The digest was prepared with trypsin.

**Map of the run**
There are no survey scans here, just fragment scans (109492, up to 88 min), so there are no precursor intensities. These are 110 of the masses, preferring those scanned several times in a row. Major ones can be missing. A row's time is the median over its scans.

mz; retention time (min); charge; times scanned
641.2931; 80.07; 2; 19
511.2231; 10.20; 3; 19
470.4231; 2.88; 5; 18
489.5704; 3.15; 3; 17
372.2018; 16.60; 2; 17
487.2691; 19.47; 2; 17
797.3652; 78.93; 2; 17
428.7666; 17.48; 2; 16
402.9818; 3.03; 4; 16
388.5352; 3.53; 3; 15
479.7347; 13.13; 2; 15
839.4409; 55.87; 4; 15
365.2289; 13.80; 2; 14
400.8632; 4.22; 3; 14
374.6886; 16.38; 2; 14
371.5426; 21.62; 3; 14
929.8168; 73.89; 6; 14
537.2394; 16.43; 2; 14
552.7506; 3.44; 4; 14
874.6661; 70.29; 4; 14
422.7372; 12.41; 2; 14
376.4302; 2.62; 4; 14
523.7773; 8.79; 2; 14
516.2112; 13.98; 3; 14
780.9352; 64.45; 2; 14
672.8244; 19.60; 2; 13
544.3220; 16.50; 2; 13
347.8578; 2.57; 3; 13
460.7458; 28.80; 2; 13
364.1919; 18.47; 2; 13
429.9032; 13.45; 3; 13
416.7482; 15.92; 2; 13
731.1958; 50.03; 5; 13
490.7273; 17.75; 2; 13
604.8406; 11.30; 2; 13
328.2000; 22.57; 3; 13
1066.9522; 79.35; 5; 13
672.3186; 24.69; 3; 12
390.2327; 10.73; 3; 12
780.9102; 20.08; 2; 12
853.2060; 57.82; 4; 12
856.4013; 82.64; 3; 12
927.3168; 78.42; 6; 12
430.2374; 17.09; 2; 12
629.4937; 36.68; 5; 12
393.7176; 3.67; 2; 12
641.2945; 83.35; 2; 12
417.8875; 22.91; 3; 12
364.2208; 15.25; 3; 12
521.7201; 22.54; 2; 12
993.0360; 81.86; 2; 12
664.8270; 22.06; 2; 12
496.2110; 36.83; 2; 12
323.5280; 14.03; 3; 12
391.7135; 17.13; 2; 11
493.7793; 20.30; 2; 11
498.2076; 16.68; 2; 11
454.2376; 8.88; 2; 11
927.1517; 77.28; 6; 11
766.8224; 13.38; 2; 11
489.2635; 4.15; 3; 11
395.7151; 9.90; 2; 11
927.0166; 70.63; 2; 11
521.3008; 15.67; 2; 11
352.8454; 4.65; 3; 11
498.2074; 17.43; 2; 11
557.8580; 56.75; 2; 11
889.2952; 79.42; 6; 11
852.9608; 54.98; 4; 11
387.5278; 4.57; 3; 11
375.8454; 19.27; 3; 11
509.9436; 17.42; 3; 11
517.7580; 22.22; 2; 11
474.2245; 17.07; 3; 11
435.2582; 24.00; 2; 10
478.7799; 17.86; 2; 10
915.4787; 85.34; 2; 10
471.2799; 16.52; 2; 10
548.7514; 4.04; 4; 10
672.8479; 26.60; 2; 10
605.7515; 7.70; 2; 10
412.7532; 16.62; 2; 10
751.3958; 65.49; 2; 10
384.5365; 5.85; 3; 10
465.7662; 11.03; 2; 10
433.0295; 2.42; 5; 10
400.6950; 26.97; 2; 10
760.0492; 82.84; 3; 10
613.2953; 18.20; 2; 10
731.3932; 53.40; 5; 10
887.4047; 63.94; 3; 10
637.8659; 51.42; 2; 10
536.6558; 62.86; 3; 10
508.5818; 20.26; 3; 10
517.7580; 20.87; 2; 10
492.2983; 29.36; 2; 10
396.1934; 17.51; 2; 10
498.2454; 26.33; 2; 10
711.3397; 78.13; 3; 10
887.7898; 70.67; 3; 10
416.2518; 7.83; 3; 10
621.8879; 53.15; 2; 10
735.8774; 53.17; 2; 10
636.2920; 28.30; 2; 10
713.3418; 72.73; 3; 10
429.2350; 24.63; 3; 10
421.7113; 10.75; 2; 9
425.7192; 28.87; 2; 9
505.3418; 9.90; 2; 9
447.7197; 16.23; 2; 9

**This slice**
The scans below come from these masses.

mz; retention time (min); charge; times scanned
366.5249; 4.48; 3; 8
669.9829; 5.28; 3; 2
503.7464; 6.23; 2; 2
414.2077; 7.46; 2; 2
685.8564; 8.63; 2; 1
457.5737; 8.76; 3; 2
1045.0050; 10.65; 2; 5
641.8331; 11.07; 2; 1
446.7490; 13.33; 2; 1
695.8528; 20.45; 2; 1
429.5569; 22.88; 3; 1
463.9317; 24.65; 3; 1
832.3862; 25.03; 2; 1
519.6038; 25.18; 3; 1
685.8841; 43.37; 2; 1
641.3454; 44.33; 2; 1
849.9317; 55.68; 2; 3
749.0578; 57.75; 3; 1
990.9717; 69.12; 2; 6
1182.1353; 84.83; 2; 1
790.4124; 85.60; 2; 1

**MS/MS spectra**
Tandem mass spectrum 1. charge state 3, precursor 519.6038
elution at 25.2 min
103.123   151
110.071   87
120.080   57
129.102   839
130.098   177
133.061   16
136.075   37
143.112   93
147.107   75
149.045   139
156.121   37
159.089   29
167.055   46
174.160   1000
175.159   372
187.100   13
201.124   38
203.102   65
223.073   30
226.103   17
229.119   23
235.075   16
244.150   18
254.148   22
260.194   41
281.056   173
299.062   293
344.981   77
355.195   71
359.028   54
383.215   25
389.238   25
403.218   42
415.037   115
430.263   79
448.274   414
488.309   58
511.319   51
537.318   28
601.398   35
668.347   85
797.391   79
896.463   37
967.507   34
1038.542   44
Identified fragments: 110.071 -> Imm-H | 668.347 -> y6 | 797.391 -> y7 | 1038.542 -> y10 | 896.463 -> y8 | 967.507 -> y9 | 383.215 -> y3 | 254.148 -> b3-CH4SO
Rank 1: AVM[Oxidation]SIAAVEGLDAHR at M+1
Probability correct: 0.75
Alternative assignments: anything else (0.25)

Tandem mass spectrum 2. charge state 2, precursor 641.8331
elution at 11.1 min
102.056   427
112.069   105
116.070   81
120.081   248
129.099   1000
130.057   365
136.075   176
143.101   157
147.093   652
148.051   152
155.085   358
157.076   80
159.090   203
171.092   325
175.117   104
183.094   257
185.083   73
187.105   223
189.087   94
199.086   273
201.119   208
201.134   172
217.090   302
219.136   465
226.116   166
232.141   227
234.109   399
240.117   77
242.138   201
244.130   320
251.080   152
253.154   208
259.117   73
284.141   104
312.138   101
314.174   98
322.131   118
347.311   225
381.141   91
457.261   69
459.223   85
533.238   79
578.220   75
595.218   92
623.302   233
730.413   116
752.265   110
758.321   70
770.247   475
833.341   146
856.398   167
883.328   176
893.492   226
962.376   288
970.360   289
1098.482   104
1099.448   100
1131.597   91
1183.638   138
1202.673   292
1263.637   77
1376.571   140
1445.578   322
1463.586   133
Identified fragments: nothing assigned
Rank 1: unidentified

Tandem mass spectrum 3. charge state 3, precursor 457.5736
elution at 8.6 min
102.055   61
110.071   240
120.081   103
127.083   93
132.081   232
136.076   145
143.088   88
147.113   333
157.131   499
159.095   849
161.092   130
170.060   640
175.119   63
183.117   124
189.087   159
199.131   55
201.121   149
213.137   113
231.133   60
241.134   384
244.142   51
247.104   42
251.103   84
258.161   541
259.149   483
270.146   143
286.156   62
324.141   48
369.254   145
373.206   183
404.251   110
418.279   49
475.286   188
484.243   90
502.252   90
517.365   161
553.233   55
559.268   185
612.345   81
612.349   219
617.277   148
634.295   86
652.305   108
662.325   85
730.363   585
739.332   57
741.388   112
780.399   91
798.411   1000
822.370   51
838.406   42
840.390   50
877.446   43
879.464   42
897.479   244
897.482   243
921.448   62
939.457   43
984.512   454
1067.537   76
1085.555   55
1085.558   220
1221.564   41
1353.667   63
Identified fragments: 798.411 -> y8 | 258.161 -> a2 | 984.512 -> y10 | 147.113 -> y1 | 897.479 -> y9 | 110.071 -> Imm-H | 1085.558 -> y11 | 475.286 -> y5 | 741.388 -> y7 | 404.251 -> y4 | 780.399 -> y8-H2O | 612.345 -> y6 | 1067.537 -> y11-H2O | 286.156 -> b2 | 102.055 -> Imm-E | 879.464 -> y9-H2O
Rank 1: WVTSVGEHAGTVK
Probability correct: 0.99
Alternative assignments: none found

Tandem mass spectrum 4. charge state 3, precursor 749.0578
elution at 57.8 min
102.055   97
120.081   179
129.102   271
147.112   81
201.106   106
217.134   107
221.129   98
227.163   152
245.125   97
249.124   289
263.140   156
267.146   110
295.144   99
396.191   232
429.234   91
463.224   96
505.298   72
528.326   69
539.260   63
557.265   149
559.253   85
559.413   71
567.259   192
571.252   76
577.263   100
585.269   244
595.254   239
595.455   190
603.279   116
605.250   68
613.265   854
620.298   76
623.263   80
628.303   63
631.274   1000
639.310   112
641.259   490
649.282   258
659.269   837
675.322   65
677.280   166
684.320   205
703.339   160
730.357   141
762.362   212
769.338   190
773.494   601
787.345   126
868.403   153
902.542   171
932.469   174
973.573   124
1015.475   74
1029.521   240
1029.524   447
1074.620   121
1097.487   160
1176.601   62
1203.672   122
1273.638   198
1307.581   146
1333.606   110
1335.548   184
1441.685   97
Identified fragments: 773.494 -> y7 | 129.102 -> a2 | 120.081 -> Imm-F | 902.542 -> y8 | 973.573 -> y9 | 1203.672 -> y11 | 1074.620 -> y10 | 102.055 -> Imm-E | 147.112 -> y1
Rank 1: GVPATATDETVETAEPFLAVVK
Probability correct: 0.90
Alternative assignments: none found

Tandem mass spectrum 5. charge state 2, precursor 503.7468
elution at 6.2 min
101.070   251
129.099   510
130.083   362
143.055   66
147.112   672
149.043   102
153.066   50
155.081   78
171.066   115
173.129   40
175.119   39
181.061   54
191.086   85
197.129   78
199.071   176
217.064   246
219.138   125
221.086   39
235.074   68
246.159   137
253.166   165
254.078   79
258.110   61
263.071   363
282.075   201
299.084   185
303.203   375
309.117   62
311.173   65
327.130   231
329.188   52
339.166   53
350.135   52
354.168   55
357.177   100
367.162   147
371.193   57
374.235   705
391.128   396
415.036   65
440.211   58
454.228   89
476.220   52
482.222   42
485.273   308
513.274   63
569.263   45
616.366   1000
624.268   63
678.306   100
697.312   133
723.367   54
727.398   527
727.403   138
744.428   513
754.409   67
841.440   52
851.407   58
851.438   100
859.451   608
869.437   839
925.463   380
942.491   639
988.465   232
Identified fragments: 616.366 -> y6 | 374.235 -> y4 | 147.112 -> y1 | 859.451 -> y8 | 727.398 -> y7-NH3 | 744.428 -> y7 | 391.128 -> b3 | 303.203 -> y3 | 263.071 -> b2 | 485.273 -> y5-H2O | 101.070 -> Imm-Q | 327.130 -> b3-CH4SO | 199.071 -> b2-CH4SO | 697.312 -> b7-CH4SO | 357.177 -> int. DQI | 235.074 -> a2 | 258.110 -> int. EAG | 440.211 -> b4-CH4SO | 371.193 -> int. QIE | 841.440 -> y8-H2O
Rank 1: M[Oxidation]DQIEAGVK
Probability correct: 0.99
Alternative assignments: none found

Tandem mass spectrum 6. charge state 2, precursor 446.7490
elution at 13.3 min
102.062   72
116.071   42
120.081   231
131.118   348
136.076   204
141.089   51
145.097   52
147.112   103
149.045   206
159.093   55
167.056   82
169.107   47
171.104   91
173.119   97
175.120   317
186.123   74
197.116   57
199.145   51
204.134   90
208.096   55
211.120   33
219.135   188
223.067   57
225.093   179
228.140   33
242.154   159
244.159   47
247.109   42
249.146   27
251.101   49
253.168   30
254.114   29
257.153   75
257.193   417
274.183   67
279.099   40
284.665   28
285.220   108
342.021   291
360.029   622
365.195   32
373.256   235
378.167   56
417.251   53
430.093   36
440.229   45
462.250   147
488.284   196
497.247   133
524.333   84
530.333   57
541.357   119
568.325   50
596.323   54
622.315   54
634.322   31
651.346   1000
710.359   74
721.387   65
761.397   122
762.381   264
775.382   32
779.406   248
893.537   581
Identified fragments: 651.346 -> y5 | 175.120 -> y1 | 762.381 -> y6-NH3 | 779.406 -> y6 | 373.256 -> y3 | 136.076 -> Imm-Y | 488.284 -> y4 | 242.154 -> b2 | 761.397 -> y6-H2O | 274.183 -> y2 | 378.167 -> int. YDV | 634.322 -> y5-NH3
Rank 1: LQYDVVR
Probability correct: 0.99
Alternative assignments: none found
Likely also present: ARPDGVNVINVGK/3 at m/z 446.92, with 147.112 -> y1 | 204.134 -> y2 | 440.229 -> b4 | 497.247 -> b5 | 530.333 -> y5 | 710.359 -> b7

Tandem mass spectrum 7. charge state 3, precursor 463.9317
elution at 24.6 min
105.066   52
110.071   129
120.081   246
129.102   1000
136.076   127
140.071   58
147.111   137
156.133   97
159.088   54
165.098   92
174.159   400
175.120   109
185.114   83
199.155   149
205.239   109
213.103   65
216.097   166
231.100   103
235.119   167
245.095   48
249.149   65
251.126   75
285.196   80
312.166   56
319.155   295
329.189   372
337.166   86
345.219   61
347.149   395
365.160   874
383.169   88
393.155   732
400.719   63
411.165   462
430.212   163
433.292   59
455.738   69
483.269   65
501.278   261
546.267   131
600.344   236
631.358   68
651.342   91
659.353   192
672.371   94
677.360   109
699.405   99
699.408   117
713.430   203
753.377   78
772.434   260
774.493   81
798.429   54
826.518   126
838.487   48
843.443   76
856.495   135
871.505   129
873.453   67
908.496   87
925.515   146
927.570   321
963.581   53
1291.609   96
Identified fragments: 329.189 -> y3 | 501.278 -> y5 | 772.434 -> b7-H2O | 600.344 -> y6 | 713.430 -> y7 | 659.353 -> b6-H2O | 546.267 -> b5-H2O | 871.505 -> b8-H2O | 110.071 -> Imm-H | 826.518 -> y8 | 175.120 -> y1 | 677.360 -> b6 | 231.100 -> b2 | 165.098 -> y3++ | 483.269 -> y5-H2O | 312.166 -> y3-NH3 | 963.581 -> y9
Rank 1: ETVPHIIVATPGR
Probability correct: 0.99
Alternative assignments: none found

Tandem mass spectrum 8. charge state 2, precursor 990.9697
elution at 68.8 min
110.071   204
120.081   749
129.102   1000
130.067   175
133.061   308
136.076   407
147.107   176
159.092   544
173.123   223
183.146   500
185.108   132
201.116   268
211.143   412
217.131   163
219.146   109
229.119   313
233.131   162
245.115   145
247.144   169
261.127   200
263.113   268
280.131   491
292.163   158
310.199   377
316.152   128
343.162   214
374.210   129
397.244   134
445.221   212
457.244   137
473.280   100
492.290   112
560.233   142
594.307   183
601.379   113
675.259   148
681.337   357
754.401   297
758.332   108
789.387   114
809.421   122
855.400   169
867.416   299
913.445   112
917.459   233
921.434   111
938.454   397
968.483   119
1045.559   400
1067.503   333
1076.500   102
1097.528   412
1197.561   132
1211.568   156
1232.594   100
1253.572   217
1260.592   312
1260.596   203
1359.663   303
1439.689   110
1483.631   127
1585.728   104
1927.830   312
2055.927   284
Identified fragments: 120.081 -> Imm-F | 280.131 -> y2 | 136.076 -> Imm-Y | 229.119 -> b2 | 133.061 -> y1 | 343.162 -> b3 | 110.071 -> Imm-H | 1197.561 -> b11 | 1439.689 -> b13 | 1585.728 -> b14-NH3
Rank 1: LDNPSGSLEFHLEYVFN
Probability correct: 0.90
Alternative assignments: none found

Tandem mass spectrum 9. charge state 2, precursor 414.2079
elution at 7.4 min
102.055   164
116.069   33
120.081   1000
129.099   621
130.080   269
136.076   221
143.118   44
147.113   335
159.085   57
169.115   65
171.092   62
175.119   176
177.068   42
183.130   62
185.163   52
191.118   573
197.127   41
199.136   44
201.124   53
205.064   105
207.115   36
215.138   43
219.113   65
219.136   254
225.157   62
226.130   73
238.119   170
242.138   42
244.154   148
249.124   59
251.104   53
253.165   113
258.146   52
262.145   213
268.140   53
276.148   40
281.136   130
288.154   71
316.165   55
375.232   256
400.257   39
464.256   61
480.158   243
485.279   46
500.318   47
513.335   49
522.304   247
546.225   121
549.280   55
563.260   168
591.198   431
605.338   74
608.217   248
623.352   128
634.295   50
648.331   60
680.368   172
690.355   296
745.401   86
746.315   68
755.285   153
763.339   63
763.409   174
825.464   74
Identified fragments: 120.081 -> Imm-F | 375.232 -> y3 | 522.304 -> y4 | 175.119 -> y1 | 680.368 -> y6 | 623.352 -> y5 | 205.064 -> b2 | 605.338 -> y5-H2O | 177.068 -> a2
Rank 1: M[Oxidation]GTFISR
Probability correct: 0.99
Alternative assignments: none found

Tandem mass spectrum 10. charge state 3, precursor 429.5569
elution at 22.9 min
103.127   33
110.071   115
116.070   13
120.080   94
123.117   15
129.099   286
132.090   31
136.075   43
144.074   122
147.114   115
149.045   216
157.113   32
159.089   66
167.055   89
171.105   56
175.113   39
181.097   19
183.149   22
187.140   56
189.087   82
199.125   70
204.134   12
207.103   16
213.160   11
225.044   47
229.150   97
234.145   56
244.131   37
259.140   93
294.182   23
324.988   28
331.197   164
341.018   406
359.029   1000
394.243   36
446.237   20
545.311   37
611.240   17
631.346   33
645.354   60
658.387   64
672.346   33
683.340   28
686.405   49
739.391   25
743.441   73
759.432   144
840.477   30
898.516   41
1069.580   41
Identified fragments: 331.197 -> y3 | 110.071 -> Imm-H | 147.114 -> y1 | 120.080 -> Imm-F | 189.087 -> a2 | 743.441 -> y7-H2O | 234.145 -> y2 | 898.516 -> y8 | 1069.580 -> y10
Rank 1: DTGNHGFLLPSK at M+1
Probability correct: 0.75
Alternative assignments: anything else (0.25)

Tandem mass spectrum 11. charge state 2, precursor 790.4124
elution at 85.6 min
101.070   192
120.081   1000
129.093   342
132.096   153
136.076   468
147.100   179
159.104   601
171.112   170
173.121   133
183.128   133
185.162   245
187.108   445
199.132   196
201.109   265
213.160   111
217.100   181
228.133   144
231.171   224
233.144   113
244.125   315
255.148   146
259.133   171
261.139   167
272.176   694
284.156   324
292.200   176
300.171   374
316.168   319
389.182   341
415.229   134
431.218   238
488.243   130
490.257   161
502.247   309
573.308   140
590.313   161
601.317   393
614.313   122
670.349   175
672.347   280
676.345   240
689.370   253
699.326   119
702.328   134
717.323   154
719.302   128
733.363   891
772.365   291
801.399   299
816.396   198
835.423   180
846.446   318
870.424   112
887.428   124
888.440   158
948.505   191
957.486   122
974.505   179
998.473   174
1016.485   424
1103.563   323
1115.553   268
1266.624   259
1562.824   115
Identified fragments: 120.081 -> Imm-F | 272.176 -> a2 | 1016.485 -> b9 | 601.317 -> b5 | 300.171 -> b2 | 316.168 -> int. IMA | 502.247 -> b4 | 801.399 -> b7 | 672.347 -> b6 | 1115.553 -> b10 | 431.218 -> b3 | 231.171 -> y2 | 101.070 -> Imm-Q | 998.473 -> b9-H2O | 888.440 -> b8 | 870.424 -> b8-H2O | 213.160 -> y2-H2O
Rank 1: WIMAVAESQVFSVL
Probability correct: 0.99
Alternative assignments: none found

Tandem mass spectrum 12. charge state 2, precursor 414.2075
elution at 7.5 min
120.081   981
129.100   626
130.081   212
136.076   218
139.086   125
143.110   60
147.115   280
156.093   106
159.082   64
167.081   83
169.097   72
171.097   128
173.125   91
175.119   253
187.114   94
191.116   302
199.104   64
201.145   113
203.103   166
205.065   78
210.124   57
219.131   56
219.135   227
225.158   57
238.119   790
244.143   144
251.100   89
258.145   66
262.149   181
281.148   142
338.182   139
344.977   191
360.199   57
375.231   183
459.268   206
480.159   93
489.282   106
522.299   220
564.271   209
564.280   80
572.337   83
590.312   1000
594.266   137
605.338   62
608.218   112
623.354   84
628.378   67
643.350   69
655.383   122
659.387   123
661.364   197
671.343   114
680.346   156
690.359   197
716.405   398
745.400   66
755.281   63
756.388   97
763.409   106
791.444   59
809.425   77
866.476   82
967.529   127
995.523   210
The same precursor as scan 9 and at about the same time. Recurring here: scan 9's b2, y1, y3, y4 and y5.
Identified fragments: 120.081 -> Imm-F | 175.119 -> y1 | 522.299 -> y4 | 375.231 -> y3 | 262.149 -> y2 | 244.143 -> y2-H2O | 623.354 -> y5 | 205.065 -> b2 | 605.338 -> y5-H2O
Rank 1: M[Oxidation]GTFISR
Probability correct: 0.98
Alternative assignments: none found

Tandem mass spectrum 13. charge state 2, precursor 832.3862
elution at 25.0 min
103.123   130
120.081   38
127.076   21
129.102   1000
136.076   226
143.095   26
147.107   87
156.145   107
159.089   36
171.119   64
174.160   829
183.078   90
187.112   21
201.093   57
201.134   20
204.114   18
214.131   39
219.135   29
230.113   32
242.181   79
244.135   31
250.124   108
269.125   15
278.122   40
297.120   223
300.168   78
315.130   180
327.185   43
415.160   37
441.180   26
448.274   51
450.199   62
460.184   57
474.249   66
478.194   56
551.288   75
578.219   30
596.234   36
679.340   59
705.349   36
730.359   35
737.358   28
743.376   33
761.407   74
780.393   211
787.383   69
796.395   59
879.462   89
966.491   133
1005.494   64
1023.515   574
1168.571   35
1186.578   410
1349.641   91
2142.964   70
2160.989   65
Identified fragments: 129.102 -> y1-H2O | 1023.515 -> y10 | 1186.578 -> y11 | 136.076 -> Imm-Y | 297.120 -> b3-H2O | 780.393 -> y7 | 315.130 -> b3 | 966.491 -> y9 | 1349.641 -> y12 | 183.078 -> b2-H2O | 879.462 -> y8 | 551.288 -> y5 | 450.199 -> a4 | 679.340 -> y6 | 460.184 -> b4-H2O | 478.194 -> b4 | 448.274 -> y4 | 1168.571 -> y11-H2O | 230.113 -> int. TQ | 441.180 -> int. NYY
Rank 1: EANYYGSVTQCSTLK
Probability correct: 0.99
Alternative assignments: none found

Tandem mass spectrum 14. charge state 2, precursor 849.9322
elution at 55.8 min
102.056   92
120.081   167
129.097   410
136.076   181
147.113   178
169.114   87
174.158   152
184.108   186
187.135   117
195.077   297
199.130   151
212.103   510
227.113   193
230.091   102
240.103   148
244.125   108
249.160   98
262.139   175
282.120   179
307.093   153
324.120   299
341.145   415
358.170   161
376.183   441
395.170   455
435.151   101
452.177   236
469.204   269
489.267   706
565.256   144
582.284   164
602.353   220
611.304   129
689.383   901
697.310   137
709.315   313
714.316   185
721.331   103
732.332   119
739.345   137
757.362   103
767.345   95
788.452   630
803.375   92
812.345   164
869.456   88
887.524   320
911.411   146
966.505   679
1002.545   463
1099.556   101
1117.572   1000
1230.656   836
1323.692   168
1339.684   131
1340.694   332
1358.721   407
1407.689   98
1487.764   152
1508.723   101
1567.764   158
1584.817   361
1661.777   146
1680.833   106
Identified fragments: 1117.572 -> y10 | 689.383 -> y6 | 1230.656 -> y11 | 489.267 -> y4 | 788.452 -> y7 | 212.103 -> b2 | 1002.545 -> y9 | 376.183 -> y3 | 341.145 -> b3 | 1358.721 -> y12 | 1584.817 -> y14 | 1340.694 -> y12-H2O | 887.524 -> y8 | 324.120 -> b3-NH3 | 195.077 -> b2-NH3 | 469.204 -> b4 | 452.177 -> b4-NH3 | 602.353 -> y5 | 184.108 -> a2 | 147.113 -> y1 | 262.139 -> y2 | 1323.692 -> b12 | 812.345 -> b7 | 582.284 -> b5 | 358.170 -> y3-H2O | 1567.764 -> y14-NH3 | 1487.764 -> y13 | 911.411 -> b8 | 565.256 -> b5-NH3 | 697.310 -> b6 | 244.125 -> y2-H2O | 1099.556 -> y10-H2O | 102.056 -> Imm-E
Rank 1: NPEQLDDVVSILNDK
Probability correct: 0.99
Alternative assignments: none found

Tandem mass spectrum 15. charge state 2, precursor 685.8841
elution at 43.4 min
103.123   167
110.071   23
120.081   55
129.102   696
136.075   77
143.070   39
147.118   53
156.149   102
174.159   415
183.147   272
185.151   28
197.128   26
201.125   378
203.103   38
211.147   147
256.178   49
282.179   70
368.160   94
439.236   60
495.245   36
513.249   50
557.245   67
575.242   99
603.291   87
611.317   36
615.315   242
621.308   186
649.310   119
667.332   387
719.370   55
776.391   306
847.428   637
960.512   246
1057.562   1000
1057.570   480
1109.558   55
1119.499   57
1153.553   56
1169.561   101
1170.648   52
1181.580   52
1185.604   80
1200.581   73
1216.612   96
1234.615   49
Identified fragments: 1057.562 -> y10 | 847.428 -> y8 | 201.125 -> b2 | 776.391 -> y7 | 960.512 -> y9 | 282.179 -> int. PLA | 719.370 -> y6 | 1170.648 -> y11
Rank 1: SLLPLAGNESTLR
Probability correct: 0.99
Alternative assignments: none found

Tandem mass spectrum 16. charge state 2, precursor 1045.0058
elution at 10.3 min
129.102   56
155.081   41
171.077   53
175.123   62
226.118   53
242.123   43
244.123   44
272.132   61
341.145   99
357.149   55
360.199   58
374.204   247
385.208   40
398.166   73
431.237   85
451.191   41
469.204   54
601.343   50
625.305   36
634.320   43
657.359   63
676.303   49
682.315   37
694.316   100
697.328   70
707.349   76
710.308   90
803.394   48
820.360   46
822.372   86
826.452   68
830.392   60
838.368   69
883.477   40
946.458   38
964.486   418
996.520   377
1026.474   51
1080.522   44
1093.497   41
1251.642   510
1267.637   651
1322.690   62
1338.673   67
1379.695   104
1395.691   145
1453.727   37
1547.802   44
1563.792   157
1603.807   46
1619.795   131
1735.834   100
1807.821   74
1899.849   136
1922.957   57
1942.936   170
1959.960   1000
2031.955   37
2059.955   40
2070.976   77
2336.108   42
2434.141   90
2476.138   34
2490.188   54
Identified fragments: 1267.637 -> y13 | 996.520 -> y10 | 1942.936 -> y22-H2O | 1563.792 -> y17 | 1395.691 -> y15 | 1735.834 -> y19 | 694.316 -> b9 | 341.145 -> int. PGAD | 822.372 -> b11 | 431.237 -> y4 | 398.166 -> int. PGADG | 826.452 -> y8 | 1338.673 -> y14 | 360.199 -> y3 | 469.204 -> b6 | 226.118 -> b3 | 601.343 -> y6 | 676.303 -> b9-H2O | 634.320 -> y13++ | 1093.497 -> b14 | 451.191 -> b6-H2O | 883.477 -> y9
Rank 1: GAPGADGPAGAP[Oxidation]GTP[Oxidation]GPQGIAGQR
Probability correct: 0.70
Alternative assignments: anything else (0.30)

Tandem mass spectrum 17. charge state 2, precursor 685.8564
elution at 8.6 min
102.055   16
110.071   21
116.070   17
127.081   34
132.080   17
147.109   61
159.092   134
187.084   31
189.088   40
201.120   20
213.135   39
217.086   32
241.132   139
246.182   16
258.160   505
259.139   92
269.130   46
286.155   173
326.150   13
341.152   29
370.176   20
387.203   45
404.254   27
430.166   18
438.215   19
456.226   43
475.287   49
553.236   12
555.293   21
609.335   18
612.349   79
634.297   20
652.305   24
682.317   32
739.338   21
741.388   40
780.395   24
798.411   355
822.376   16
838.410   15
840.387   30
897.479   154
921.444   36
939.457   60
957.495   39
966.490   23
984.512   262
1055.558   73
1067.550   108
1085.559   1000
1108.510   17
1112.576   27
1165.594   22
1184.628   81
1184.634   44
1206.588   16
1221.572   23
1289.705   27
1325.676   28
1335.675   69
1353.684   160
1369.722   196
Same neutral mass as scan 3, in a different charge state and at about the same time. Recurring here: scan 3's y4, y5, y6, y7, y8, y9, y10 and y11.
Identified fragments: 1085.559 -> y11 | 258.160 -> a2 | 798.411 -> y8 | 984.512 -> y10 | 286.155 -> b2 | 897.479 -> y9 | 159.092 -> Imm-W | 1067.550 -> y11-H2O | 1184.628 -> y12 | 612.349 -> y6 | 475.287 -> y5 | 387.203 -> b3 | 456.226 -> b4-H2O | 189.088 -> int. TS | 741.388 -> y7 | 404.254 -> y4 | 780.395 -> y8-H2O | 555.293 -> b5-H2O | 110.071 -> Imm-H | 1206.588 -> b12-H2O | 246.182 -> y2 | 102.055 -> Imm-E
Rank 1: WVTSVGEHAGTVK
Probability correct: 0.99
Alternative assignments: none found

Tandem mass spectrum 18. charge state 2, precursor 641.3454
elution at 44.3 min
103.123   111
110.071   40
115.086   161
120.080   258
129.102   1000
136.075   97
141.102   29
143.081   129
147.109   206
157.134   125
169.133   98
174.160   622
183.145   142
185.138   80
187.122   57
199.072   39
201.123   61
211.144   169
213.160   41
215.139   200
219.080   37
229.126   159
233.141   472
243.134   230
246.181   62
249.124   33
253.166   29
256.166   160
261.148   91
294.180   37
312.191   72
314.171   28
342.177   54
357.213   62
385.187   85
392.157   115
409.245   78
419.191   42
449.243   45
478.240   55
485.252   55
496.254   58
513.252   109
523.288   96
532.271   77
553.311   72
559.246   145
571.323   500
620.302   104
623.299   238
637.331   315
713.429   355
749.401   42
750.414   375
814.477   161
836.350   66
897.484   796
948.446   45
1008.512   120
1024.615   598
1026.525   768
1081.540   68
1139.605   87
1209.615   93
Identified fragments: 129.102 -> y1-H2O | 897.484 -> y7 | 1026.525 -> y8 | 750.414 -> y6 | 637.331 -> y5 | 120.080 -> Imm-F | 115.086 -> a2 | 256.166 -> b3 | 143.081 -> b2 | 1008.512 -> y8-H2O | 392.157 -> int. NNY | 620.302 -> y5-NH3 | 136.075 -> Imm-Y | 523.288 -> y4 | 1139.605 -> y9 | 409.245 -> y3 | 532.271 -> b5 | 246.181 -> y2 | 342.177 -> int. INN | 449.243 -> y7++ | 314.171 -> int. AIE
Rank 1: AAIEFINNYVK
Probability correct: 0.99
Alternative assignments: none found

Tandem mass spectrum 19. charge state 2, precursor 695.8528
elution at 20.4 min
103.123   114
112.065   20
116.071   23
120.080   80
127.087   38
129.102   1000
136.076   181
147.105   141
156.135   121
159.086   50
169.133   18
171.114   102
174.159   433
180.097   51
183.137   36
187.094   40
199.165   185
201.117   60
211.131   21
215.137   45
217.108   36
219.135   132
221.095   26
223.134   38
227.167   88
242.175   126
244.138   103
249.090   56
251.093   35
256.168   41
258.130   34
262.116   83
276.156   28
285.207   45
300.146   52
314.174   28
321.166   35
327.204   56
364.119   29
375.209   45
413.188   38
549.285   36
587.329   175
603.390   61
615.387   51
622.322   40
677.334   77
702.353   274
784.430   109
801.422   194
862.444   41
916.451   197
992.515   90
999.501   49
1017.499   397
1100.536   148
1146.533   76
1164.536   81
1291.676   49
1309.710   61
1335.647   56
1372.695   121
Identified fragments: 1017.499 -> y9 | 702.353 -> y6 | 916.451 -> y8 | 801.422 -> y7 | 587.329 -> y5 | 1100.536 -> y10-CH4SO | 1164.536 -> y10 | 1146.533 -> y10-H2O | 364.119 -> int. M[Oxidation]TD
Rank 1: LLM[Oxidation]TDVDGNQLR
Probability correct: 0.95
Alternative assignments: none found

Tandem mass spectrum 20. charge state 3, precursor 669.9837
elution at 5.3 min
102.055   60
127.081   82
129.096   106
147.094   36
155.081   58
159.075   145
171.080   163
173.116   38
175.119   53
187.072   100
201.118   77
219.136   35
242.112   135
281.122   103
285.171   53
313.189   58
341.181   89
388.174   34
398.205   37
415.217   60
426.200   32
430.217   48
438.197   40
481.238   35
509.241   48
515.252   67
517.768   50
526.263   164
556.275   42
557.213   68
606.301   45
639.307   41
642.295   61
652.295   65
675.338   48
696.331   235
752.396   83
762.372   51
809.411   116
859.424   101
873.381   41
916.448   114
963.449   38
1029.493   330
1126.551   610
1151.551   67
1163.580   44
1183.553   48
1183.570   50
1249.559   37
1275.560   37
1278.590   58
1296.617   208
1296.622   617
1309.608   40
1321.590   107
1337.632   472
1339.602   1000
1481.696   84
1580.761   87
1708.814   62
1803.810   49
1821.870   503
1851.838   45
Identified fragments: 1126.551 -> y11 | 1821.870 -> y19 | 1029.493 -> y10 | 1296.617 -> y13 | 526.263 -> int. P[Oxidation]GAVGQ | 159.075 -> a2 | 242.112 -> int. P[Oxidation]GA | 916.448 -> y9 | 859.424 -> y8 | 187.072 -> b2 | 341.181 -> int. P[Oxidation]GAV | 1580.761 -> y16 | 1481.696 -> y15 | 515.252 -> y10++ | 1708.814 -> y18 | 102.055 -> Imm-E | 175.119 -> y1 | 762.372 -> y7 | 1183.570 -> y12 | 675.338 -> y6 | 430.217 -> y8++ | 509.241 -> b6-H2O | 438.197 -> int. P[Oxidation]GPP[Oxidation]G | 398.205 -> int. VGQP[Oxidation]
Rank 1: GEP[Oxidation]GAVGQP[Oxidation]GPP[Oxidation]GPSGEEGKR
Probability correct: 0.85
Alternative assignments: anything else (0.15)

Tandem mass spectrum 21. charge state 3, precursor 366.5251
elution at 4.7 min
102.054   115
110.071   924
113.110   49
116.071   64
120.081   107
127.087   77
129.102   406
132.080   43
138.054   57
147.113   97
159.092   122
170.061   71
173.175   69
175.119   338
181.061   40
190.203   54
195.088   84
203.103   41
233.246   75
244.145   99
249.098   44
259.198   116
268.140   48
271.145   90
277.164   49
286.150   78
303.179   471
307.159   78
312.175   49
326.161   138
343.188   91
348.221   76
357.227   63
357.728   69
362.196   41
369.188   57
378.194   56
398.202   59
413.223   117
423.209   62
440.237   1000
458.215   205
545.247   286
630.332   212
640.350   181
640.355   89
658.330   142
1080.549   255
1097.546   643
Identified fragments: 440.237 -> y3 | 110.071 -> Imm-H | 303.179 -> y2 | 175.119 -> y1 | 545.247 -> b4 | 630.332 -> a5 | 458.215 -> b3 | 640.350 -> y5 | 658.330 -> b5 | 326.161 -> b2-NH3 | 159.092 -> Imm-W | 343.188 -> b2 | 286.150 -> y2-NH3 | 423.209 -> y3-NH3 | 398.202 -> b6++ | 369.188 -> y6-H2O++ | 378.194 -> y6++ | 277.164 -> y4++
Rank 1: WRDSLHQR
Probability correct: 0.99
Alternative assignments: none found

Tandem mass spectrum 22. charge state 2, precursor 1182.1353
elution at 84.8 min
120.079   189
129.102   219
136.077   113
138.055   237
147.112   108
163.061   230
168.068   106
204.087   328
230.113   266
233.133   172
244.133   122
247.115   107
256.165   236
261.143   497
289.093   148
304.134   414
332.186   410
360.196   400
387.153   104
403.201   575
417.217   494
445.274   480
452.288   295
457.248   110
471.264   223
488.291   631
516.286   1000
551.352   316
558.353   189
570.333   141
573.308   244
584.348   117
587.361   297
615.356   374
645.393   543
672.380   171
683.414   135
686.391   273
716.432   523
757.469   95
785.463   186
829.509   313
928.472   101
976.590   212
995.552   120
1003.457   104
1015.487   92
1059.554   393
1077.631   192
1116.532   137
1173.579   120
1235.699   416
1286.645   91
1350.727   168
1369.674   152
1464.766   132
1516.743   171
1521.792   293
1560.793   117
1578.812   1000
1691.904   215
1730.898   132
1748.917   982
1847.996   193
Identified fragments: 516.286 -> b5 | 1578.812 -> y16 | 1748.917 -> y18 | 488.291 -> a5 | 403.201 -> b4 | 645.393 -> y6 | 716.432 -> y7 | 417.217 -> int. GVM[Oxidation]L | 445.274 -> y4 | 1235.699 -> y12 | 304.134 -> int. GVM[Oxidation] | 332.186 -> y3 | 360.196 -> int. VM[Oxidation]L | 615.356 -> b6 | 551.352 -> b6-CH4SO | 829.509 -> y8 | 587.361 -> a6 | 452.288 -> b5-CH4SO | 1521.792 -> y15 | 256.165 -> b3 | 129.102 -> a2 | 1691.904 -> y17 | 976.590 -> y9 | 1847.996 -> y19 | 1077.631 -> y10 | 558.353 -> y5 | 120.079 -> Imm-F | 785.463 -> b8 | 672.380 -> b7 | 1516.743 -> b16-H2O | 1350.727 -> y13 | 1369.674 -> b15-H2O | 1730.898 -> y18-H2O | 1464.766 -> y14 | 244.133 -> y2-NH3 | 995.552 -> b11-H2O | 1560.793 -> y16-H2O | 147.112 -> y1 | 757.469 -> a8 | 1286.645 -> b14
Rank 1: VGVM[Oxidation]LVGLGGNN[Deamidated]GTTFLASILANK
Probability correct: 0.99
Alternative assignments: none found

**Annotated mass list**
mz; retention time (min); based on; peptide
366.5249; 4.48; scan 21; WRDSLHQR
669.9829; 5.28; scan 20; GEP[Oxidation]GAVGQP[Oxidation]GPP[Oxidation]GPSGEEGKR
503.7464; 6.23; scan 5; M[Oxidation]DQIEAGVK
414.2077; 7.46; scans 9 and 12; M[Oxidation]GTFISR
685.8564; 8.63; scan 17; WVTSVGEHAGTVK
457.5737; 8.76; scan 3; WVTSVGEHAGTVK
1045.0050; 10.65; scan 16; GAPGADGPAGAP[Oxidation]GTP[Oxidation]GPQGIAGQR (uncertain)
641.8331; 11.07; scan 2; unknown
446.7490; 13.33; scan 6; LQYDVVR
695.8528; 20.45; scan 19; LLM[Oxidation]TDVDGNQLR
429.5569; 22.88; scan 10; DTGNHGFLLPSK at M+1 (uncertain)
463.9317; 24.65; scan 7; ETVPHIIVATPGR
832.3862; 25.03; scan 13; EANYYGSVTQCSTLK
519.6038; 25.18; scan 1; AVM[Oxidation]SIAAVEGLDAHR at M+1 (uncertain)
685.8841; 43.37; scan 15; SLLPLAGNESTLR
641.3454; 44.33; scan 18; AAIEFINNYVK
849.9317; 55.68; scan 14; NPEQLDDVVSILNDK
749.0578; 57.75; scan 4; GVPATATDETVETAEPFLAVVK
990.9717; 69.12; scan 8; LDNPSGSLEFHLEYVFN
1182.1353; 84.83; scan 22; VGVM[Oxidation]LVGLGGNN[Deamidated]GTTFLASILANK
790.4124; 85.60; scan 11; WIMAVAESQVFSVL